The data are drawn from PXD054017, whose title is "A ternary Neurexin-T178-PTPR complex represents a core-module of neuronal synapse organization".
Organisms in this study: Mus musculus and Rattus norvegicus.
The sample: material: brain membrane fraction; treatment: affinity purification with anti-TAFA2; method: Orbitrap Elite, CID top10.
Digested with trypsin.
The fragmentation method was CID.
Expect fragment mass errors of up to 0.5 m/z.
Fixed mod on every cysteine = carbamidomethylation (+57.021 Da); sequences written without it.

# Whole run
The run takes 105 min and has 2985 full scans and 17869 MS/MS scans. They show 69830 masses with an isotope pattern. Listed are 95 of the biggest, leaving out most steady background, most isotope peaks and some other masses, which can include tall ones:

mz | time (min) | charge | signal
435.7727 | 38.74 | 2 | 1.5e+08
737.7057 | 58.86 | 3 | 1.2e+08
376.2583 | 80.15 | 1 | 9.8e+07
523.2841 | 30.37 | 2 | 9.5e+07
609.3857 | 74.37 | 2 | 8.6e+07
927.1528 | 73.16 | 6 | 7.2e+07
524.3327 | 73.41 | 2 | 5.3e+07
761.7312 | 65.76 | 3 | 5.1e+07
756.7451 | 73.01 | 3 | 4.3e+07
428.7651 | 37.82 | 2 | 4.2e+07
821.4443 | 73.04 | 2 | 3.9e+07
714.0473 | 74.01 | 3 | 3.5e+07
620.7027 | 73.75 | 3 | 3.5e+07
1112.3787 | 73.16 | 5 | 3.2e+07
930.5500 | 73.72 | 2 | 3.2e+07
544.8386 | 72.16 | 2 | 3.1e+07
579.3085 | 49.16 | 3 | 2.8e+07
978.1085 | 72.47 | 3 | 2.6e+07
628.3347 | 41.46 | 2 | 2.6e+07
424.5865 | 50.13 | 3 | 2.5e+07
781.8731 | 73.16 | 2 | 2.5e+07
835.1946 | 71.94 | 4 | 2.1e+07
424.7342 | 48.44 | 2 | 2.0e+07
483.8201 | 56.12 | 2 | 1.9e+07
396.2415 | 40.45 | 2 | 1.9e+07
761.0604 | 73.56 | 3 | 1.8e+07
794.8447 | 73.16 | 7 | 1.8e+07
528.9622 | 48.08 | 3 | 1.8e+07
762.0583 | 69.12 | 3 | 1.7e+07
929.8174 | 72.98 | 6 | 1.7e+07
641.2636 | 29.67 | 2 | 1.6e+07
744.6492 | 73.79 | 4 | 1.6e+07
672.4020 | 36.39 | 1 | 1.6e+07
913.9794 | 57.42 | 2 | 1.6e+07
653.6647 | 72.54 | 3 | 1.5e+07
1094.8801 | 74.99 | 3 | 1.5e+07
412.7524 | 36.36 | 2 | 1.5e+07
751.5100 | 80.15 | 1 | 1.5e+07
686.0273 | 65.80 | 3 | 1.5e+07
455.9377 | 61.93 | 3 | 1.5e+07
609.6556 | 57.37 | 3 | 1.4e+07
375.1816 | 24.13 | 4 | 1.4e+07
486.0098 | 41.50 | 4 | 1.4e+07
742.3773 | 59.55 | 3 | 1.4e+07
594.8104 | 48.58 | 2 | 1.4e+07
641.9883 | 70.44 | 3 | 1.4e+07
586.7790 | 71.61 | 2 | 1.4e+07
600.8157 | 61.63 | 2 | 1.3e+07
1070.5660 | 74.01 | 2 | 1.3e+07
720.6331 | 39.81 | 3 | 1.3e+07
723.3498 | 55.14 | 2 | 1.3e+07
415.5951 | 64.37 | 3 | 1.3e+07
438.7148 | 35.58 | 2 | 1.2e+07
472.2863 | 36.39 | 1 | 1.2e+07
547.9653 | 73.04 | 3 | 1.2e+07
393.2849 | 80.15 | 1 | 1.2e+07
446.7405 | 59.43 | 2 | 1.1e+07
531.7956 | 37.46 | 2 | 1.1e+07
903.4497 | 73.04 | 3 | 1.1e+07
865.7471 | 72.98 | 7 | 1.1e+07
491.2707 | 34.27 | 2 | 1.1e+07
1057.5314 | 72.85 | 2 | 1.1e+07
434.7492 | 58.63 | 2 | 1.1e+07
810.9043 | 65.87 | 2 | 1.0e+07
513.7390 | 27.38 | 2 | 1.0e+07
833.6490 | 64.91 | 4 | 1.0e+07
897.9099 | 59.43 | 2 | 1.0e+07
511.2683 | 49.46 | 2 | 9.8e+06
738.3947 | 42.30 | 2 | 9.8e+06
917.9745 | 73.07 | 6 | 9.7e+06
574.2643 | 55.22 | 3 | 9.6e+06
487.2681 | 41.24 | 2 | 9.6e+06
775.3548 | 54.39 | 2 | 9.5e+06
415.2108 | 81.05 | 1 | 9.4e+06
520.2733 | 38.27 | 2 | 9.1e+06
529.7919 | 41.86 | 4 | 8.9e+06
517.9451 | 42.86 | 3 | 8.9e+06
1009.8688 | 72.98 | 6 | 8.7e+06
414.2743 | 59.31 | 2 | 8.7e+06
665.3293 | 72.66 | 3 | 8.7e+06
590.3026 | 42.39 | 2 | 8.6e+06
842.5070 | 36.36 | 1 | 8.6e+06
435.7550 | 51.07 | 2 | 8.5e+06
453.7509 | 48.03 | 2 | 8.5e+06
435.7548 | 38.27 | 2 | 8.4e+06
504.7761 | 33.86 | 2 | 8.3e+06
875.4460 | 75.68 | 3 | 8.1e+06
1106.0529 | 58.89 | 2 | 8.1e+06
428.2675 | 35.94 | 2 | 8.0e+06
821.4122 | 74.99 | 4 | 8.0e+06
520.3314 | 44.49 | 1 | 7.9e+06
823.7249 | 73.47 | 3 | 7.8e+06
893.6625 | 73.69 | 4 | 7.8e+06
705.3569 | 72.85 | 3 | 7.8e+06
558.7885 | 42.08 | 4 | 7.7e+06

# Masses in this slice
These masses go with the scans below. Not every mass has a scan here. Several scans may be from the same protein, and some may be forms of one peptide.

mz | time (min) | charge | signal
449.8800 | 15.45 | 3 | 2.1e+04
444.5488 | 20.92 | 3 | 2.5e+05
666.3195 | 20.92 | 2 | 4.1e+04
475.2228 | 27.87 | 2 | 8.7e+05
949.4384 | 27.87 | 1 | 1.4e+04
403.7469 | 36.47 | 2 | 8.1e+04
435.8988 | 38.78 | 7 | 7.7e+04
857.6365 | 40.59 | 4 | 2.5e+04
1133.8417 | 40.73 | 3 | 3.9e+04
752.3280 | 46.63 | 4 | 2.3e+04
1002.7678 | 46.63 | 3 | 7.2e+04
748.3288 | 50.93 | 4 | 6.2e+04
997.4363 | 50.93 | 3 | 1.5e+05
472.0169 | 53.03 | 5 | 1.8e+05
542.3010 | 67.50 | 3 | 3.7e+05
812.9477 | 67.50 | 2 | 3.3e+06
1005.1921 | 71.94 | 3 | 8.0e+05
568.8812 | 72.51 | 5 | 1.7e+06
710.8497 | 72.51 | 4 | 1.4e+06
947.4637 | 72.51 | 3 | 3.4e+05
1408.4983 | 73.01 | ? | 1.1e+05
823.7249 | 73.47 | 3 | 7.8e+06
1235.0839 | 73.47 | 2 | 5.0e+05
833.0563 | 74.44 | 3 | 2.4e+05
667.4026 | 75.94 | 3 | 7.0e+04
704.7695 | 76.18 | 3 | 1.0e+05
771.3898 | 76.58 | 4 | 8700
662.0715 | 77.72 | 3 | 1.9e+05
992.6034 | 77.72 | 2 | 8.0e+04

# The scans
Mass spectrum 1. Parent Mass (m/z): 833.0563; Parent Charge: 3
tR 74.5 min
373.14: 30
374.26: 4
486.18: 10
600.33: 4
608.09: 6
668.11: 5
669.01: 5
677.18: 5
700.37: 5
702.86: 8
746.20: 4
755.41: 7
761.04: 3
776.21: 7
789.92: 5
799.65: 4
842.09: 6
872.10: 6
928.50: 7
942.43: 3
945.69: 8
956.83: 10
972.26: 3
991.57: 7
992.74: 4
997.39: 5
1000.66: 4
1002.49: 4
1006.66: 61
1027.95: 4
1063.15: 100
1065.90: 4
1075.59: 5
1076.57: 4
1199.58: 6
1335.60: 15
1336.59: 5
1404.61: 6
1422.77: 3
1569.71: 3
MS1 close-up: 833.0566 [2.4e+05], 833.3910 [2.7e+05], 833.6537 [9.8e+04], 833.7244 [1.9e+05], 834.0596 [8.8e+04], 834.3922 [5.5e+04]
Sequence: [Formyl]-GMDYLFSQHDLSFLDDVIPEK
Probability correct: 85%
Source protein: Electrogenic sodium bicarbonate cotransporter 1 (Slc4a4, O88343)
Fragment assignments:
373.14: 30 "y3"
374.26: 4 "y3+i"
486.18: 10 "y4"
600.33: 4 "n/a"
608.09: 6 "b5"
668.11: 5 "n/a"
669.01: 5 "n/a"
677.18: 5 "n/a"
700.37: 5 "y6"
702.86: 8 "b12-H2O(2+)"
746.20: 4 "n/a"
755.41: 7 "n/a"
761.04: 3 "n/a"
776.21: 7 "n/a"
789.92: 5 "n/a"
799.65: 4 "n/a"
842.09: 6 "n/a"
872.10: 6 "y15(2+)"
928.50: 7 "y8"
942.43: 3 "a8"
945.69: 8 "y16(2+)"
956.83: 10 "b16(2+)"
972.26: 3 "n/a"
991.57: 7 "n/a"
992.74: 4 "n/a"
997.39: 5 "b17-H2O(2+)"
1000.66: 4 "n/a"
1002.49: 4 "n/a"
1006.66: 61 "b17(2+)"
1027.95: 4 "n/a"
1063.15: 100 "b18(2+)"
1065.90: 4 "n/a"
1075.59: 5 "y9"
1076.57: 4 "y9+i"
1199.58: 6 "n/a"
1335.60: 15 "b11"
1336.59: 5 "b11+i"
1404.61: 6 "b12-H2O"
1422.77: 3 "b12"
1569.71: 3 "b13"

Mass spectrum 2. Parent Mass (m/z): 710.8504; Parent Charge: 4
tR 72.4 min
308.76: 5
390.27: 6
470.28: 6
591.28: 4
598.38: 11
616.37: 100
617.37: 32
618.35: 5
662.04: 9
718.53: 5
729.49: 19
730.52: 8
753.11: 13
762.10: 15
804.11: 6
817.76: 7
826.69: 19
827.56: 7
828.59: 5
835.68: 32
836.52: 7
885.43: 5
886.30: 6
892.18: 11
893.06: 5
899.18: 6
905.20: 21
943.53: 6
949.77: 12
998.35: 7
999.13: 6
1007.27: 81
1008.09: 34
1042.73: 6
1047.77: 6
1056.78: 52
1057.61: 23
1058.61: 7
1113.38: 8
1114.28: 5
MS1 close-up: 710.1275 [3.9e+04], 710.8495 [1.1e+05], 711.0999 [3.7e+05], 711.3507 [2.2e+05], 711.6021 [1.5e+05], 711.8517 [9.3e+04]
Sequence: KGMDYLFSQHDLSFLDDVIPEKDK
Probability correct: 99%
Source protein: Electrogenic sodium bicarbonate cotransporter 1 (Slc4a4, O88343)
Fragment assignments:
308.76: 5 "y5(2+)"
390.27: 6 "y3"
470.28: 6 "n/a"
591.28: 4 "y15(3+)"
598.38: 11 "y5-H2O"
616.37: 100 "y5"
617.37: 32 "y5+i"
618.35: 5 "n/a"
662.04: 9 "b11(2+)"
718.53: 5 "b12(2+)"
729.49: 19 "y6"
730.52: 8 "y6+i"
753.11: 13 "b13-H2O(2+)"
762.10: 15 "b13(2+)"
804.11: 6 "n/a"
817.76: 7 "n/a"
826.69: 19 "b14-H2O(2+)"
827.56: 7 "n/a"
828.59: 5 "n/a"
835.68: 32 "b14(2+)"
836.52: 7 "n/a"
885.43: 5 "n/a"
886.30: 6 "n/a"
892.18: 11 "b15(2+)"
893.06: 5 "n/a"
899.18: 6 "n/a"
905.20: 21 "y23(3+)"
943.53: 6 "y8"
949.77: 12 "b16(2+)"
998.35: 7 "n/a"
999.13: 6 "n/a"
1007.27: 81 "b17(2+)"
1008.09: 34 "n/a"
1042.73: 6 "n/a"
1047.77: 6 "n/a"
1056.78: 52 "b18(2+)"
1057.61: 23 "n/a"
1058.61: 7 "n/a"
1113.38: 8 "b19(2+)"
1114.28: 5 "n/a"

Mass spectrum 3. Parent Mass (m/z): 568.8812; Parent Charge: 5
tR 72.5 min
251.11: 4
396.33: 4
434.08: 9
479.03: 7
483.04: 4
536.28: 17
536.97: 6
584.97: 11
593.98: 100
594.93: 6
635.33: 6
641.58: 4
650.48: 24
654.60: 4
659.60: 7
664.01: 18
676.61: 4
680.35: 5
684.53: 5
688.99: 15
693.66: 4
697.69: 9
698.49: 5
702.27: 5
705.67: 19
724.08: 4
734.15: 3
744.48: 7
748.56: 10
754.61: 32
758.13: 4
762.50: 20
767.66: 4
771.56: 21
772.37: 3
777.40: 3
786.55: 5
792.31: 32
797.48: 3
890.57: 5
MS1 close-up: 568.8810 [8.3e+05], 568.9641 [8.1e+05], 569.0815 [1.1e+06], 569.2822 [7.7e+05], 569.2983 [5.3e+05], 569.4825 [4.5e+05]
Sequence: GMDYLFSQHDLSFLDDVIPEKDKK
Probability correct: 90%
Source protein: Electrogenic sodium bicarbonate cotransporter 1 (Slc4a4, O88343)
Fragment assignments:
251.11: 4 "n/a"
396.33: 4 "n/a"
434.08: 9 "n/a"
479.03: 7 "n/a"
483.04: 4 "n/a"
536.28: 17 "y9(2+)"
536.97: 6 "n/a"
584.97: 11 "n/a"
593.98: 100 "y10(2+)"
594.93: 6 "n/a"
635.33: 6 "n/a"
641.58: 4 "n/a"
650.48: 24 "y11(2+)"
654.60: 4 "n/a"
659.60: 7 "n/a"
664.01: 18 "n/a"
676.61: 4 "n/a"
680.35: 5 "n/a"
684.53: 5 "n/a"
688.99: 15 "b12-H2O(2+)"
693.66: 4 "n/a"
697.69: 9 "b12(2+)"
698.49: 5 "n/a"
702.27: 5 "n/a"
705.67: 19 "y18(3+)"
724.08: 4 "y12(2+)"
734.15: 3 "n/a"
744.48: 7 "y6"
748.56: 10 "y19-H2O(3+)"
754.61: 32 "y19(3+)"
758.13: 4 "n/a"
762.50: 20 "b13-H2O(2+)"
767.66: 4 "y13(2+)"
771.56: 21 "b13(2+)"
772.37: 3 "n/a"
777.40: 3 "n/a"
786.55: 5 "n/a"
792.31: 32 "y20(3+)"
797.48: 3 "n/a"
890.57: 5 "n/a"

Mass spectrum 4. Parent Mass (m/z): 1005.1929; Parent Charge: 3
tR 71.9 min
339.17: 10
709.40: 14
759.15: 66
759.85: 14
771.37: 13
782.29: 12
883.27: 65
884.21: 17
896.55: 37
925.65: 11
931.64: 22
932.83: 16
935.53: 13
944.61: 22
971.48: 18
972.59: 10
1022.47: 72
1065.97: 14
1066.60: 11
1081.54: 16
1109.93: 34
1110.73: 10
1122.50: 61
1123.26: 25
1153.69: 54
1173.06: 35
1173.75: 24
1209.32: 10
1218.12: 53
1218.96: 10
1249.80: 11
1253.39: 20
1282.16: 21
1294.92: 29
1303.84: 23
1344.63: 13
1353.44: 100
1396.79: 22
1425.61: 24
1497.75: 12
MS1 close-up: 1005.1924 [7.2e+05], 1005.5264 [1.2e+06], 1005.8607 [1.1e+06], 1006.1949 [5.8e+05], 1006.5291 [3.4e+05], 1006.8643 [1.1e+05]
Sequence: no confident match

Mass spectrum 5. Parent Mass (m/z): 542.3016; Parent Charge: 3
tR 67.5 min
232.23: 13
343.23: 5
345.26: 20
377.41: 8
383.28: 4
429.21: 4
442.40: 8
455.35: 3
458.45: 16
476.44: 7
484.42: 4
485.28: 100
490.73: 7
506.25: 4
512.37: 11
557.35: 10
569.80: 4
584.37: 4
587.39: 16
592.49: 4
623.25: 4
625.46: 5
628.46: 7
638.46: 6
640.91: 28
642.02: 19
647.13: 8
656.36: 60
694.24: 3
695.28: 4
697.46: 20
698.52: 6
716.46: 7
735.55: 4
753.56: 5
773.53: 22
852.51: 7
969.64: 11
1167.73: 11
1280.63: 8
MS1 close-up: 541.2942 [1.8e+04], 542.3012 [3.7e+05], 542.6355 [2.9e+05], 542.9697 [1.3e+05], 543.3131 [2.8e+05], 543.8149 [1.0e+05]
Sequence: TGAIVDVPVGEELLGR
Probability correct: 99%
Source protein: ATP synthase F(1) complex subunit alpha, mitochondrial (Atp5f1a, Q03265)
Fragment assignments:
232.23: 13 "y2"
343.23: 5 "b4"
345.26: 20 "y3"
377.41: 8 "b8(2+)"
383.28: 4 "n/a"
429.21: 4 "n/a"
442.40: 8 "b5"
455.35: 3 "b10(2+)"
458.45: 16 "y4"
476.44: 7 "y9-H2O(2+)"
484.42: 4 "n/a"
485.28: 100 "y9(2+)"
490.73: 7 "n/a"
506.25: 4 "n/a"
512.37: 11 "n/a"
557.35: 10 "b6"
569.80: 4 "n/a"
584.37: 4 "b12(2+)"
587.39: 16 "y5"
592.49: 4 "y11(2+)"
623.25: 4 "n/a"
625.46: 5 "n/a"
628.46: 7 "a7"
638.46: 6 "b7-H2O"
640.91: 28 "b13(2+)"
642.02: 19 "n/a"
647.13: 8 "n/a"
656.36: 60 "b7"
694.24: 3 "n/a"
695.28: 4 "n/a"
697.46: 20 "b14(2+)"
698.52: 6 "n/a"
716.46: 7 "y6"
735.55: 4 "b8-H2O"
753.56: 5 "n/a"
773.53: 22 "y7"
852.51: 7 "b9"
969.64: 11 "y9"
1167.73: 11 "b12"
1280.63: 8 "b13"

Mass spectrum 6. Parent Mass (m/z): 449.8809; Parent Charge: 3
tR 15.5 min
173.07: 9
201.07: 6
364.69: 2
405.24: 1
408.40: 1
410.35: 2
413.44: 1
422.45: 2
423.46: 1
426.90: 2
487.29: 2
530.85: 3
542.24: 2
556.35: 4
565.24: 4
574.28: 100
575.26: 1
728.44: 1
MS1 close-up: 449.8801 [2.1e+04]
Sequence: TVSSASSPAM[Oxidation]THR
Probability correct: 99%
Source protein: Anion exchange protein (Slc4a4, A7E1Z5)
Fragment assignments:
173.07: 9 "a2"
201.07: 6 "b2"
364.69: 2 "n/a"
405.24: 1 "n/a"
408.40: 1 "n/a"
410.35: 2 "n/a"
413.44: 1 "n/a"
422.45: 2 "n/a"
423.46: 1 "n/a"
426.90: 2 "n/a"
487.29: 2 "y9(2+)"
530.85: 3 "y10(2+)"
542.24: 2 "n/a"
556.35: 4 "n/a"
565.24: 4 "y11-H2O(2+)"
574.28: 100 "y11(2+)"
575.26: 1 "n/a"
728.44: 1 "y6"

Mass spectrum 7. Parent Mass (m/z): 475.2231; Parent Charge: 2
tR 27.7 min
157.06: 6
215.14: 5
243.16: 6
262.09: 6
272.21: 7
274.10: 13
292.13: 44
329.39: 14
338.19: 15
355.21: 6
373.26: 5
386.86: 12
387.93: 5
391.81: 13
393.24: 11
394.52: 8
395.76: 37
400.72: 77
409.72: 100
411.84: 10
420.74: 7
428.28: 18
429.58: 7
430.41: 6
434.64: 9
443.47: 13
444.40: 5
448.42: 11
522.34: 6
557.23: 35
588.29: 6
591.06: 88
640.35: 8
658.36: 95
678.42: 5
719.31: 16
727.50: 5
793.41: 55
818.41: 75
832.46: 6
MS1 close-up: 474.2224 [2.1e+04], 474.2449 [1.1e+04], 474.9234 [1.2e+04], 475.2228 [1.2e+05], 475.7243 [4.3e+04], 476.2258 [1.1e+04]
Sequence: GVDRETCL
Probability correct: 99%
Source protein: Anion exchange protein (Slc4a10, R4H243)
Fragment assignments:
157.06: 6 "b2"
215.14: 5 "n/a"
243.16: 6 "n/a"
262.09: 6 "n/a"
272.21: 7 "b3"
274.10: 13 "y2-H2O"
292.13: 44 "y2"
329.39: 14 "n/a"
338.19: 15 "n/a"
355.21: 6 "n/a"
373.26: 5 "n/a"
386.86: 12 "n/a"
387.93: 5 "n/a"
391.81: 13 "n/a"
393.24: 11 "y3"
394.52: 8 "n/a"
395.76: 37 "n/a"
400.72: 77 "n/a"
409.72: 100 "b7(2+)"
411.84: 10 "n/a"
420.74: 7 "n/a"
428.28: 18 "b4"
429.58: 7 "n/a"
430.41: 6 "n/a"
434.64: 9 "n/a"
443.47: 13 "n/a"
444.40: 5 "n/a"
448.42: 11 "n/a"
522.34: 6 "y4"
557.23: 35 "b5"
588.29: 6 "n/a"
591.06: 88 "n/a"
640.35: 8 "b6-H2O"
658.36: 95 "b6"
678.42: 5 "y5"
719.31: 16 "n/a"
727.50: 5 "n/a"
793.41: 55 "y6"
818.41: 75 "b7"
832.46: 6 "n/a"

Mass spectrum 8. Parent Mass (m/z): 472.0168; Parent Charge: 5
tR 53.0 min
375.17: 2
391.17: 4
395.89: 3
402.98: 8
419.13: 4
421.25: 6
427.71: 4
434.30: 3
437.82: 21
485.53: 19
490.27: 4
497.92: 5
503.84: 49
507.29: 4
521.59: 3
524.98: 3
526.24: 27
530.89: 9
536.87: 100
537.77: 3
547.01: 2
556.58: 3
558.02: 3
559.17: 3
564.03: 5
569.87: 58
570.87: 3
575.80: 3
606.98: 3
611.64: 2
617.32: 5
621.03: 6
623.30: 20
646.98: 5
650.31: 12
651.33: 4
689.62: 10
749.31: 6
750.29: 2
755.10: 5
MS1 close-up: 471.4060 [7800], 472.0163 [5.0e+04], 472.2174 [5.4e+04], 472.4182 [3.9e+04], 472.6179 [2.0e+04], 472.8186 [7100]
Sequence: GDVFT[Dehydrated]CSVMHEALHNHYTQK
Probability correct: 20%
Other candidates: GDVFTCS[Dehydrated]VMHEALHNHYTQK (15%)
The peaks do not settle the modification site.
Fragment assignments, taking the likeliest candidate:
375.17: 2 "n/a"
391.17: 4 "n/a"
395.89: 3 "n/a"
402.98: 8 "n/a"
419.13: 4 "b4"
421.25: 6 "n/a"
427.71: 4 "n/a"
434.30: 3 "n/a"
437.82: 21 "n/a"
485.53: 19 "n/a"
490.27: 4 "n/a"
497.92: 5 "n/a"
503.84: 49 "y12(3+)"
507.29: 4 "n/a"
521.59: 3 "n/a"
524.98: 3 "n/a"
526.24: 27 "n/a"
530.89: 9 "n/a"
536.87: 100 "y13(3+)"
537.77: 3 "n/a"
547.01: 2 "n/a"
556.58: 3 "n/a"
558.02: 3 "n/a"
559.17: 3 "n/a"
564.03: 5 "n/a"
569.87: 58 "n/a"
570.87: 3 "n/a"
575.80: 3 "n/a"
606.98: 3 "n/a"
611.64: 2 "n/a"
617.32: 5 "n/a"
621.03: 6 "n/a"
623.30: 20 "b11(2+)"
646.98: 5 "n/a"
650.31: 12 "n/a"
651.33: 4 "n/a"
689.62: 10 "y11(2+)"
749.31: 6 "b7"
750.29: 2 "b7+i"
755.10: 5 "n/a"

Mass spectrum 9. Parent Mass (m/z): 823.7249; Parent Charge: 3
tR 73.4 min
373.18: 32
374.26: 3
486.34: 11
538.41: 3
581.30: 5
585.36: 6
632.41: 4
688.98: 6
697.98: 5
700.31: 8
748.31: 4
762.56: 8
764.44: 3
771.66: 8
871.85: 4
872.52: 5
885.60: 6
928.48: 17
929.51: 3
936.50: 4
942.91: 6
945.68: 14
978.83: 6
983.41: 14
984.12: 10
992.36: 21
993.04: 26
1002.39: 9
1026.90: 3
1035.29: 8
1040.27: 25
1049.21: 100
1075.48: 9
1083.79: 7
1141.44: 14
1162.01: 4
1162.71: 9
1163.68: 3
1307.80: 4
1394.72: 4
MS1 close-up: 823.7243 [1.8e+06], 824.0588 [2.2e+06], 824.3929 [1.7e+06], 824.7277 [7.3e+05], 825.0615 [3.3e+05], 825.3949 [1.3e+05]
Relative to scan 1, this peptide measures about 27.99 Da lighter. Shared peaks include scan 1's y3, y4, y6, y8, y9, y15(2+) and y16(2+). Shifted by that mass, divided by the ion's charge: scan 1's b11 to 1307.80, b12 to 1394.72, b16(2+) to 942.91, b17(2+) to 992.36, b18(2+) to 1049.21.
Sequence: GMDYLFSQHDLSFLDDVIPEK
Probability correct: 99%
Source protein: Electrogenic sodium bicarbonate cotransporter 1 (Slc4a4, O88343)
Fragment assignments:
373.18: 32 "y3"
374.26: 3 "y3+i"
486.34: 11 "y4"
538.41: 3 "y9(2+)"
581.30: 5 "n/a"
585.36: 6 "y5"
632.41: 4 "n/a"
688.98: 6 "b12-H2O(2+)"
697.98: 5 "b12(2+)"
700.31: 8 "y6"
748.31: 4 "n/a"
762.56: 8 "b13-H2O(2+)"
764.44: 3 "y13(2+)"
771.66: 8 "b13(2+)"
871.85: 4 "y15(2+)"
872.52: 5 "n/a"
885.60: 6 "b15(2+)"
928.48: 17 "y8"
929.51: 3 "y8+i"
936.50: 4 "y16-H2O(2+)"
942.91: 6 "b16(2+)"
945.68: 14 "y16(2+)"
978.83: 6 "n/a"
983.41: 14 "b17-H2O(2+)"
984.12: 10 "n/a"
992.36: 21 "b17(2+)"
993.04: 26 "n/a"
1002.39: 9 "y17(2+)"
1026.90: 3 "n/a"
1035.29: 8 "n/a"
1040.27: 25 "n/a"
1049.21: 100 "b18(2+)"
1075.48: 9 "y9"
1083.79: 7 "y18(2+)"
1141.44: 14 "y19(2+)"
1162.01: 4 "b20(2+)"
1162.71: 9 "y10"
1163.68: 3 "y10+i"
1307.80: 4 "b11"
1394.72: 4 "b12"

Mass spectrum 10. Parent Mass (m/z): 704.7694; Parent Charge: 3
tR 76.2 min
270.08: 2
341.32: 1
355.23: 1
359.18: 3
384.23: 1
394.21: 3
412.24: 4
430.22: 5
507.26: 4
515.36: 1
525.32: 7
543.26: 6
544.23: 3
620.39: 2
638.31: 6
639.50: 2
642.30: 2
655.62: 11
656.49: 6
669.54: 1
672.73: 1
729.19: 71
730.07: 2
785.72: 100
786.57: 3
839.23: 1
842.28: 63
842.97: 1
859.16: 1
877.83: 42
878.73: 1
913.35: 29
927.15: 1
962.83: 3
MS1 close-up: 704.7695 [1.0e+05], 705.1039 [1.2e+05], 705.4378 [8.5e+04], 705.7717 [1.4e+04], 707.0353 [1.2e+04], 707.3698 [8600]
Sequence: STVAAIIFPVMILALVAVRK
Probability correct: 90%
Source protein: Electrogenic sodium bicarbonate cotransporter 1 (Slc4a4, O88343)
Fragment assignments:
270.08: 2 "b3-H2O"
341.32: 1 "n/a"
355.23: 1 "n/a"
359.18: 3 "b4"
384.23: 1 "n/a"
394.21: 3 "n/a"
412.24: 4 "b5-H2O"
430.22: 5 "b5"
507.26: 4 "n/a"
515.36: 1 "n/a"
525.32: 7 "b6-H2O"
543.26: 6 "b6"
544.23: 3 "b6+i"
620.39: 2 "n/a"
638.31: 6 "b7-H2O"
639.50: 2 "b7-H2O+i"
642.30: 2 "y18(3+)"
655.62: 11 "y12(2+)"
656.49: 6 "n/a"
669.54: 1 "n/a"
672.73: 1 "n/a"
729.19: 71 "y13(2+)"
730.07: 2 "n/a"
785.72: 100 "y14(2+)"
786.57: 3 "n/a"
839.23: 1 "n/a"
842.28: 63 "y15(2+)"
842.97: 1 "n/a"
859.16: 1 "n/a"
877.83: 42 "y16(2+)"
878.73: 1 "n/a"
913.35: 29 "y17(2+)"
927.15: 1 "n/a"
962.83: 3 "y18(2+)"

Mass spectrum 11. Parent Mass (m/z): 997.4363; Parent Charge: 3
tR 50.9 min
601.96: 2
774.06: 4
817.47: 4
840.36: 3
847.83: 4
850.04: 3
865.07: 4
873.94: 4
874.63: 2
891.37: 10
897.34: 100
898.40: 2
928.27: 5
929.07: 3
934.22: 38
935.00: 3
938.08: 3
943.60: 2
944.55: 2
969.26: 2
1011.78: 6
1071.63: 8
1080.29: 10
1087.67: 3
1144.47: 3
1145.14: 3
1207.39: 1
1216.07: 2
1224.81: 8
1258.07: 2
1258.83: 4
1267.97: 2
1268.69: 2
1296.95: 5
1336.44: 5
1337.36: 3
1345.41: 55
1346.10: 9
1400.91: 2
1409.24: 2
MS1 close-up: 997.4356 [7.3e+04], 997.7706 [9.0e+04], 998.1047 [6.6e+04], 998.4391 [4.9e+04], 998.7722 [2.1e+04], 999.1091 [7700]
Sequence: [Acetyl]-MQPGSCEHFQSLSQERNDEEAVVDR
Probability correct: 99%
Source protein: Anion exchange protein (Slc4a10, J7H264)
Fragment assignments:
601.96: 2 "y10(2+)"
774.06: 4 "y13(2+)"
817.47: 4 "y7"
840.36: 3 "n/a"
847.83: 4 "n/a"
850.04: 3 "n/a"
865.07: 4 "n/a"
873.94: 4 "y15(2+)"
874.63: 2 "n/a"
891.37: 10 "y23-H2O(3+)"
897.34: 100 "y23(3+)"
898.40: 2 "n/a"
928.27: 5 "n/a"
929.07: 3 "n/a"
934.22: 38 "n/a"
935.00: 3 "n/a"
938.08: 3 "y16(2+)"
943.60: 2 "n/a"
944.55: 2 "n/a"
969.26: 2 "b8"
1011.78: 6 "y17(2+)"
1071.63: 8 "n/a"
1080.29: 10 "y18(2+)"
1087.67: 3 "b18(2+)"
1144.47: 3 "y19(2+)"
1145.14: 3 "n/a"
1207.39: 1 "n/a"
1216.07: 2 "n/a"
1224.81: 8 "y20(2+)"
1258.07: 2 "n/a"
1258.83: 4 "n/a"
1267.97: 2 "n/a"
1268.69: 2 "n/a"
1296.95: 5 "n/a"
1336.44: 5 "n/a"
1337.36: 3 "n/a"
1345.41: 55 "y23(2+)"
1346.10: 9 "n/a"
1400.91: 2 "n/a"
1409.24: 2 "n/a"

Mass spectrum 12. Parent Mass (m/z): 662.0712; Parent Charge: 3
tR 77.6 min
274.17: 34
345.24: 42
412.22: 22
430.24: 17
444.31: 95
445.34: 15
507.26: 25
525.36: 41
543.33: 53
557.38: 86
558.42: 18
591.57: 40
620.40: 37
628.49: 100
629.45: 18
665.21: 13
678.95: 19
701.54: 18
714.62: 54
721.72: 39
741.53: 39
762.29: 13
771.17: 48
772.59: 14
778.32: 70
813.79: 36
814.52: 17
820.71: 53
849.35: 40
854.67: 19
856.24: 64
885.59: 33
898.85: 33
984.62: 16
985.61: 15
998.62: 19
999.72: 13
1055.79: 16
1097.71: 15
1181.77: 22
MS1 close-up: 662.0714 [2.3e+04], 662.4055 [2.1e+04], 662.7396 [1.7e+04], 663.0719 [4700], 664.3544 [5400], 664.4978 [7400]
Against scan 10, this peptide measures about 128.09 Da lighter. Shared peaks include scan 10's b5 and b6. Moved by the same mass, divided by the ion's charge: that scan's y12(2+) to 591.57 (y11(2+) here), y13(2+) to 665.21 (y12(2+) here), y14(2+) to 721.72 (y13(2+) here), y15(2+) to 778.32 (y14(2+) here), y16(2+) to 813.79 (y15(2+) here).
Sequence: STVAAIIFPVMILALVAVR
Probability correct: 99%
Source protein: Electrogenic sodium bicarbonate cotransporter 1 (Slc4a4, O88343)
Fragment assignments:
274.17: 34 "y2"
345.24: 42 "y3"
412.22: 22 "b5-H2O"
430.24: 17 "b5"
444.31: 95 "y4"
445.34: 15 "y4+i"
507.26: 25 "n/a"
525.36: 41 "b6-H2O"
543.33: 53 "b6"
557.38: 86 "y5"
558.42: 18 "y5+i"
591.57: 40 "y11(2+)"
620.40: 37 "n/a"
628.49: 100 "y6"
629.45: 18 "y6+i"
665.21: 13 "y12(2+)"
678.95: 19 "b13(2+)"
701.54: 18 "n/a"
714.62: 54 "b14(2+)"
721.72: 39 "y13(2+)"
741.53: 39 "y7"
762.29: 13 "n/a"
771.17: 48 "b15(2+)"
772.59: 14 "n/a"
778.32: 70 "y14(2+)"
813.79: 36 "y15(2+)"
814.52: 17 "n/a"
820.71: 53 "b16(2+)"
849.35: 40 "y16(2+)"
854.67: 19 "y8"
856.24: 64 "b17(2+)"
885.59: 33 "n/a"
898.85: 33 "y17(2+)"
984.62: 16 "n/a"
985.61: 15 "n/a"
998.62: 19 "n/a"
999.72: 13 "n/a"
1055.79: 16 "n/a"
1097.71: 15 "n/a"
1181.77: 22 "y11"

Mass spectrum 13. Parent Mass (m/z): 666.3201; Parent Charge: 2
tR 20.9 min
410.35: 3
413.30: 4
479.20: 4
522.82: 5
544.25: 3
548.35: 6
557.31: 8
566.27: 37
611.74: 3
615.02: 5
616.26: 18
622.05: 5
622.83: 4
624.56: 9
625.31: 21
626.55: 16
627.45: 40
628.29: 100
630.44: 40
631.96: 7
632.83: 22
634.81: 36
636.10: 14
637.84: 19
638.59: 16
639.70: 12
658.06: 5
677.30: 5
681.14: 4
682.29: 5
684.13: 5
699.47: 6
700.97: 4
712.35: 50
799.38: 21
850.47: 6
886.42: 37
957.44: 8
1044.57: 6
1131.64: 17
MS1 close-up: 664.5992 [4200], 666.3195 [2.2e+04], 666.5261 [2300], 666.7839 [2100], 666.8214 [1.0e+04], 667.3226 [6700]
Against scan 6, this peptide measures about 16.00 Da lighter. Moved by the same mass, divided by the ion's charge: that scan's y6 to 712.35, y9(2+) to 479.20, y10(2+) to 522.82, y11(2+) to 566.27.
Sequence: TVSSASSPAMTHR
Probability correct: 99%
Source protein: Anion exchange protein (Slc4a4, A7E1Z5)
Fragment assignments:
410.35: 3 "n/a"
413.30: 4 "y3"
479.20: 4 "y9(2+)"
522.82: 5 "y10(2+)"
544.25: 3 "y4"
548.35: 6 "n/a"
557.31: 8 "y11-H2O(2+)"
566.27: 37 "y11(2+)"
611.74: 3 "n/a"
615.02: 5 "n/a"
616.26: 18 "y12(2+)"
622.05: 5 "n/a"
622.83: 4 "n/a"
624.56: 9 "n/a"
625.31: 21 "n/a"
626.55: 16 "n/a"
627.45: 40 "n/a"
628.29: 100 "n/a"
630.44: 40 "n/a"
631.96: 7 "n/a"
632.83: 22 "n/a"
634.81: 36 "n/a"
636.10: 14 "n/a"
637.84: 19 "n/a"
638.59: 16 "n/a"
639.70: 12 "n/a"
658.06: 5 "n/a"
677.30: 5 "n/a"
681.14: 4 "n/a"
682.29: 5 "n/a"
684.13: 5 "n/a"
699.47: 6 "b8-H2O"
700.97: 4 "n/a"
712.35: 50 "y6"
799.38: 21 "y7"
850.47: 6 "n/a"
886.42: 37 "y8"
957.44: 8 "y9"
1044.57: 6 "y10"
1131.64: 17 "y11"

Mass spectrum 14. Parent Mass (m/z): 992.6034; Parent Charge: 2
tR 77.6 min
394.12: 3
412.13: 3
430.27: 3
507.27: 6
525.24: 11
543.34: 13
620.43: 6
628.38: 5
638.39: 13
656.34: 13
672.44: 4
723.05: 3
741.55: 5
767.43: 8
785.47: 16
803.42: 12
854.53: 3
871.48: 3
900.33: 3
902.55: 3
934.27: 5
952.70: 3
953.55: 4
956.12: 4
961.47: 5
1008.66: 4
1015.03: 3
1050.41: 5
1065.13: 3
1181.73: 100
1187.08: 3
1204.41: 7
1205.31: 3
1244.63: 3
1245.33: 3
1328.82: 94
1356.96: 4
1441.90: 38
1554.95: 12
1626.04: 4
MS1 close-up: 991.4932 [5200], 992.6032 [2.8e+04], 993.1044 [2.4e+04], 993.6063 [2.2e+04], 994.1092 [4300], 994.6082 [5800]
The same neutral mass as scan 12, at another charge and at about the same time. The peaks in common include that scan's b5, b6, y7, y8 and y11.
Sequence: STVAAIIFPVMILALVAVR
Probability correct: 99%
Source protein: Electrogenic sodium bicarbonate cotransporter 1 (Slc4a4, O88343)
Fragment assignments:
394.12: 3 "n/a"
412.13: 3 "b5-H2O"
430.27: 3 "b5"
507.27: 6 "n/a"
525.24: 11 "b6-H2O"
543.34: 13 "b6"
620.43: 6 "n/a"
628.38: 5 "n/a"
638.39: 13 "b7-H2O"
656.34: 13 "b7"
672.44: 4 "n/a"
723.05: 3 "n/a"
741.55: 5 "y7"
767.43: 8 "n/a"
785.47: 16 "b8-H2O"
803.42: 12 "b8"
854.53: 3 "y8"
871.48: 3 "n/a"
900.33: 3 "n/a"
902.55: 3 "n/a"
934.27: 5 "n/a"
952.70: 3 "n/a"
953.55: 4 "n/a"
956.12: 4 "n/a"
961.47: 5 "n/a"
1008.66: 4 "n/a"
1015.03: 3 "n/a"
1050.41: 5 "n/a"
1065.13: 3 "n/a"
1181.73: 100 "y11"
1187.08: 3 "n/a"
1204.41: 7 "n/a"
1205.31: 3 "n/a"
1244.63: 3 "n/a"
1245.33: 3 "n/a"
1328.82: 94 "y12"
1356.96: 4 "b13"
1441.90: 38 "y13"
1554.95: 12 "y14"
1626.04: 4 "y15"

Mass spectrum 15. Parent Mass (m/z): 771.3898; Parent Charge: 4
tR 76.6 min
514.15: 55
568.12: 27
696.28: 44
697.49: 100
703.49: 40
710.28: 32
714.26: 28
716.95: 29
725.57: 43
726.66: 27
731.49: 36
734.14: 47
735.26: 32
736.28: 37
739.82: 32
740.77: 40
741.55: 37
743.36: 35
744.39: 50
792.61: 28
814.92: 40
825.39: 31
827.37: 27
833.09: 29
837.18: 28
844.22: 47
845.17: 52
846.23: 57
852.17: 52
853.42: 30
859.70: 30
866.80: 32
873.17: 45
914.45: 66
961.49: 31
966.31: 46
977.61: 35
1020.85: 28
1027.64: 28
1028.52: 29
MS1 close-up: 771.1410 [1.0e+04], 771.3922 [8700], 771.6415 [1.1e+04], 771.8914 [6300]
Sequence: FIPM[Oxidation]PVLYGVFLYMGVASLNGVQFMDR isolated at M+2
Probability correct: 50%
Other candidates: FIPMPVLYGVFLYM[Oxidation]GVASLNGVQFMDR isolated at M+2 (20%); FIPM[Oxidation]PVLYGVFLYMGVASLN[Deamidated]GVQFMDR isolated at M+1 (5%)
Source protein: Electrogenic sodium bicarbonate cotransporter 1 (Slc4a4, O88343), if the peptide is right
Fragment assignments, taking the likeliest candidate:
514.15: 55 "n/a"
568.12: 27 "y4"
696.28: 44 "y5"
697.49: 100 "y13(2+)"
703.49: 40 "n/a"
710.28: 32 "n/a"
714.26: 28 "n/a"
716.95: 29 "n/a"
725.57: 43 "n/a"
726.66: 27 "n/a"
731.49: 36 "n/a"
734.14: 47 "n/a"
735.26: 32 "n/a"
736.28: 37 "n/a"
739.82: 32 "n/a"
740.77: 40 "n/a"
741.55: 37 "n/a"
743.36: 35 "n/a"
744.39: 50 "n/a"
792.61: 28 "n/a"
814.92: 40 "n/a"
825.39: 31 "n/a"
827.37: 27 "n/a"
833.09: 29 "n/a"
837.18: 28 "n/a"
844.22: 47 "y15(2+) or b14(2+)"
845.17: 52 "n/a"
846.23: 57 "n/a"
852.17: 52 "y7"
853.42: 30 "n/a"
859.70: 30 "n/a"
866.80: 32 "n/a"
873.17: 45 "b15(2+)"
914.45: 66 "n/a"
961.49: 31 "n/a"
966.31: 46 "y8"
977.61: 35 "b8"
1020.85: 28 "n/a"
1027.64: 28 "n/a"
1028.52: 29 "n/a"

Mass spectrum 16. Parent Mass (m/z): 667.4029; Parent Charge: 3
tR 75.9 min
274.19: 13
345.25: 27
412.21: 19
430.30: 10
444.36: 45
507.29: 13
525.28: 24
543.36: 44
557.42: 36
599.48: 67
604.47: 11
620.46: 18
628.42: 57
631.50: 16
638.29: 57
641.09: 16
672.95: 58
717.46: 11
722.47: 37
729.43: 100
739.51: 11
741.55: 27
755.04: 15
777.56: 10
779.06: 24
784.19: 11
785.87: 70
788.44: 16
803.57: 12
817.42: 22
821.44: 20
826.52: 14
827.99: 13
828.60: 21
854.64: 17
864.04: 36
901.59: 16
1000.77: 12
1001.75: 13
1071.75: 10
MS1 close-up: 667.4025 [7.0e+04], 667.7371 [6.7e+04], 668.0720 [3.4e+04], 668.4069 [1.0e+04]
Compared with scan 14, this peptide measures about 15.99 Da heavier. Recurring here: scan 14's b5, b6, b8, y7 and y8.
Sequence: STVAAIIFPVM[Oxidation]ILALVAVR
Probability correct: 99%
Source protein: Electrogenic sodium bicarbonate cotransporter 1 (Slc4a4, O88343)
Fragment assignments:
274.19: 13 "y2"
345.25: 27 "y3"
412.21: 19 "b5-H2O"
430.30: 10 "b5"
444.36: 45 "y4"
507.29: 13 "n/a"
525.28: 24 "b6-H2O"
543.36: 44 "b6"
557.42: 36 "y5"
599.48: 67 "y11(2+)"
604.47: 11 "n/a"
620.46: 18 "n/a"
628.42: 57 "y6"
631.50: 16 "n/a"
638.29: 57 "n/a"
641.09: 16 "n/a"
672.95: 58 "y12(2+)"
717.46: 11 "n/a"
722.47: 37 "b14(2+)"
729.43: 100 "y13(2+)"
739.51: 11 "n/a"
741.55: 27 "y7"
755.04: 15 "n/a"
777.56: 10 "n/a"
779.06: 24 "b15(2+)"
784.19: 11 "n/a"
785.87: 70 "y14(2+)"
788.44: 16 "n/a"
803.57: 12 "b8"
817.42: 22 "n/a"
821.44: 20 "y15(2+)"
826.52: 14 "n/a"
827.99: 13 "n/a"
828.60: 21 "b16(2+)"
854.64: 17 "y8"
864.04: 36 "b17(2+)"
901.59: 16 "n/a"
1000.77: 12 "n/a"
1001.75: 13 "y9"
1071.75: 10 "n/a"

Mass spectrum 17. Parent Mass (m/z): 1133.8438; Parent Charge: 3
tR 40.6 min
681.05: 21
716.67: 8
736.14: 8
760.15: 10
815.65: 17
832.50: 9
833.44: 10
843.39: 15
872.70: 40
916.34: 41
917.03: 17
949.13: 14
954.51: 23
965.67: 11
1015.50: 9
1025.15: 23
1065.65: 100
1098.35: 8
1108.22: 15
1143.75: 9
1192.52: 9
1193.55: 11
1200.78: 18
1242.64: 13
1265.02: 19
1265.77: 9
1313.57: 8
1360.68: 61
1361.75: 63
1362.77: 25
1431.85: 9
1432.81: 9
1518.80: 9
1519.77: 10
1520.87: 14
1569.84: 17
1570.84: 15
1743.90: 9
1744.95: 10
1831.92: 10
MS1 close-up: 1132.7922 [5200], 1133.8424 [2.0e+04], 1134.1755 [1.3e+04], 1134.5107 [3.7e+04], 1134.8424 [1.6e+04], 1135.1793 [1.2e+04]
Sequence: SAFDSKESYSTLHIRDAQLEDSGTYFCAAE isolated at M+1
Probability correct: 25%
Other candidates: TTNPGNQENESAAPGTSSSQTPSTTAPQSTPPEK (5%)
The evidence is split between these peptides.
Fragment assignments, taking the likeliest candidate:
681.05: 21 "n/a"
716.67: 8 "n/a"
736.14: 8 "n/a"
760.15: 10 "y6"
815.65: 17 "n/a"
832.50: 9 "n/a"
833.44: 10 "n/a"
843.39: 15 "y7-H2O"
872.70: 40 "n/a"
916.34: 41 "n/a"
917.03: 17 "y16(2+)"
949.13: 14 "n/a"
954.51: 23 "n/a"
965.67: 11 "n/a"
1015.50: 9 "b9"
1025.15: 23 "n/a"
1065.65: 100 "n/a"
1098.35: 8 "y19(2+)"
1108.22: 15 "n/a"
1143.75: 9 "n/a"
1192.52: 9 "y21(2+)"
1193.55: 11 "n/a"
1200.78: 18 "n/a"
1242.64: 13 "n/a"
1265.02: 19 "n/a"
1265.77: 9 "n/a"
1313.57: 8 "n/a"
1360.68: 61 "n/a"
1361.75: 63 "n/a"
1362.77: 25 "n/a"
1431.85: 9 "n/a"
1432.81: 9 "n/a"
1518.80: 9 "n/a"
1519.77: 10 "n/a"
1520.87: 14 "n/a"
1569.84: 17 "n/a"
1570.84: 15 "n/a"
1743.90: 9 "n/a"
1744.95: 10 "n/a"
1831.92: 10 "n/a"

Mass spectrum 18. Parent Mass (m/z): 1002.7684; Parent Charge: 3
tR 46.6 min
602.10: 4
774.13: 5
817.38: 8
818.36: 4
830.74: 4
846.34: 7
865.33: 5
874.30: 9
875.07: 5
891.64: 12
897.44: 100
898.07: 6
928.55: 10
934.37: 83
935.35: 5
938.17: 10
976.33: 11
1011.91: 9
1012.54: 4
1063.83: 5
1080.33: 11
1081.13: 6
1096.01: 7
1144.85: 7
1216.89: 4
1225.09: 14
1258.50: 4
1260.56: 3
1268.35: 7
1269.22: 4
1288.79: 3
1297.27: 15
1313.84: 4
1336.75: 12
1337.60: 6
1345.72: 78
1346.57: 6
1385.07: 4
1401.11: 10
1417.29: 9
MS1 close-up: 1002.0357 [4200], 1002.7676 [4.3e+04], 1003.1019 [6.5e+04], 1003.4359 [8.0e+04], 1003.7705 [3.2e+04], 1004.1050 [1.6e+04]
Against scan 11, this peptide measures about 16.00 Da heavier. The peaks in common include that scan's y7, y15(2+), y16(2+), y17(2+), y18(2+), y19(2+) and y23(3+).
Sequence: [Acetyl]-M[Oxidation]QPGSCEHFQSLSQERNDEEAVVDR
Probability correct: 85%
Source protein: Anion exchange protein (Slc4a10, J7H264)
Fragment assignments:
602.10: 4 "n/a"
774.13: 5 "n/a"
817.38: 8 "y7"
818.36: 4 "y7+i"
830.74: 4 "y14(2+)"
846.34: 7 "n/a"
865.33: 5 "n/a"
874.30: 9 "y15(2+)"
875.07: 5 "n/a"
891.64: 12 "n/a"
897.44: 100 "y23(3+)"
898.07: 6 "n/a"
928.55: 10 "n/a"
934.37: 83 "n/a"
935.35: 5 "n/a"
938.17: 10 "y16(2+)"
976.33: 11 "n/a"
1011.91: 9 "y17(2+)"
1012.54: 4 "n/a"
1063.83: 5 "n/a"
1080.33: 11 "y18(2+)"
1081.13: 6 "n/a"
1096.01: 7 "n/a"
1144.85: 7 "y19(2+)"
1216.89: 4 "n/a"
1225.09: 14 "n/a"
1258.50: 4 "n/a"
1260.56: 3 "b10"
1268.35: 7 "y21(2+)"
1269.22: 4 "n/a"
1288.79: 3 "n/a"
1297.27: 15 "n/a"
1313.84: 4 "n/a"
1336.75: 12 "n/a"
1337.60: 6 "n/a"
1345.72: 78 "n/a"
1346.57: 6 "n/a"
1385.07: 4 "n/a"
1401.11: 10 "n/a"
1417.29: 9 "n/a"

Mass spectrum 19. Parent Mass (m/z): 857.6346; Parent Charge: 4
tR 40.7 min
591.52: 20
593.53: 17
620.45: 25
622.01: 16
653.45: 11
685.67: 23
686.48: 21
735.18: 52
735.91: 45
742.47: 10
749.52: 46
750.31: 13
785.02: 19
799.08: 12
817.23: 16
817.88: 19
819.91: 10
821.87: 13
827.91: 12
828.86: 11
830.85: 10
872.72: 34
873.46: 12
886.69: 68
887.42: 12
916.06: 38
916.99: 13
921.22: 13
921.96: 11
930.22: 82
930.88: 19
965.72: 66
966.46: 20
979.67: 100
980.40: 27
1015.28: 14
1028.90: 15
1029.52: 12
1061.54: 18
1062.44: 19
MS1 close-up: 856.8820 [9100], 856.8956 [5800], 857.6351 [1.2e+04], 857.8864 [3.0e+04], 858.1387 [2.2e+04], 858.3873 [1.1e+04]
Sequence: unknown

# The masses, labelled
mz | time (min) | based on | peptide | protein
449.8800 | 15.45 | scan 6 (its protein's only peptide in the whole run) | TVSSASSPAM[Oxidation]THR | Slc4a4 (rests on one peptide)
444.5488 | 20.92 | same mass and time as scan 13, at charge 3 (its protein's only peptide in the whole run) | TVSSASSPAMTHR | Slc4a4 (rests on one peptide)
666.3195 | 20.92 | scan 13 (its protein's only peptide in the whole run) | TVSSASSPAMTHR | Slc4a4 (rests on one peptide)
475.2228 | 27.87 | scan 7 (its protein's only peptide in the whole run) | GVDRETCL | Slc4a10 (rests on one peptide)
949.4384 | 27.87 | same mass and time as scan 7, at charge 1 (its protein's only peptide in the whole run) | GVDRETCL | Slc4a10 (rests on one peptide)
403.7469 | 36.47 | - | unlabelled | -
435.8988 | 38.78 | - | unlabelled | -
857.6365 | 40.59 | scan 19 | unlabelled | -
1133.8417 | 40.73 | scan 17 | SAFDSKESYSTLHIRDAQLEDSGTYFCAAE isolated at M+1 (only a guess) | -
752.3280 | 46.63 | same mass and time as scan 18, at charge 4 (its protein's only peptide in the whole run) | [Acetyl]-M[Oxidation]QPGSCEHFQSLSQERNDEEAVVDR | Slc4a10 (rests on one peptide)
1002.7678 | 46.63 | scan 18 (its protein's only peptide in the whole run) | [Acetyl]-M[Oxidation]QPGSCEHFQSLSQERNDEEAVVDR | Slc4a10 (rests on one peptide)
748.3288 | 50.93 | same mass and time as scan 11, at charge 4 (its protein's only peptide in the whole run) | [Acetyl]-MQPGSCEHFQSLSQERNDEEAVVDR | Slc4a10 (rests on one peptide)
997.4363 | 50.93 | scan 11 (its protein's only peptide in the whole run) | [Acetyl]-MQPGSCEHFQSLSQERNDEEAVVDR | Slc4a10 (rests on one peptide)
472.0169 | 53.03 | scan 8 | GDVFT[Dehydrated]CSVMHEALHNHYTQK (only a guess) | -
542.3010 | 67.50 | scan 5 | TGAIVDVPVGEELLGR | Atp5f1a
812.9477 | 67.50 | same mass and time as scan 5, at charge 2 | TGAIVDVPVGEELLGR | Atp5f1a
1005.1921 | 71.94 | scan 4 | unlabelled | -
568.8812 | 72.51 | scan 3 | GMDYLFSQHDLSFLDDVIPEKDKK | Slc4a4
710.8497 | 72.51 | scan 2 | KGMDYLFSQHDLSFLDDVIPEKDK | Slc4a4
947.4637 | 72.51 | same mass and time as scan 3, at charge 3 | GMDYLFSQHDLSFLDDVIPEKDKK | Slc4a4
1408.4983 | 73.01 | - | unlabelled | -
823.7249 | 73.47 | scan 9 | GMDYLFSQHDLSFLDDVIPEK | Slc4a4
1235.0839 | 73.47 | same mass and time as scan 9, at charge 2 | GMDYLFSQHDLSFLDDVIPEK | Slc4a4
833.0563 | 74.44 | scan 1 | [Formyl]-GMDYLFSQHDLSFLDDVIPEK | Slc4a4
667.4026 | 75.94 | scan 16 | STVAAIIFPVM[Oxidation]ILALVAVR | Slc4a4
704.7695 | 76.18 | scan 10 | STVAAIIFPVMILALVAVRK | Slc4a4
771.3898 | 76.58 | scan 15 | FIPM[Oxidation]PVLYGVFLYMGVASLNGVQFMDR isolated at M+2 (uncertain) | Slc4a4, if the peptide is right
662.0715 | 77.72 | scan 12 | STVAAIIFPVMILALVAVR | Slc4a4
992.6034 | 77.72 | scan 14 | STVAAIIFPVMILALVAVR | Slc4a4

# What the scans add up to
- Scans 1, 2, 3, 9, 10, 12, 14 and 16: 5 peptides of Electrogenic sodium bicarbonate cotransporter 1 (Slc4a4, O88343). These scans cover residues 969-1012 of its 1079 residues. Scan 15 may belong here too.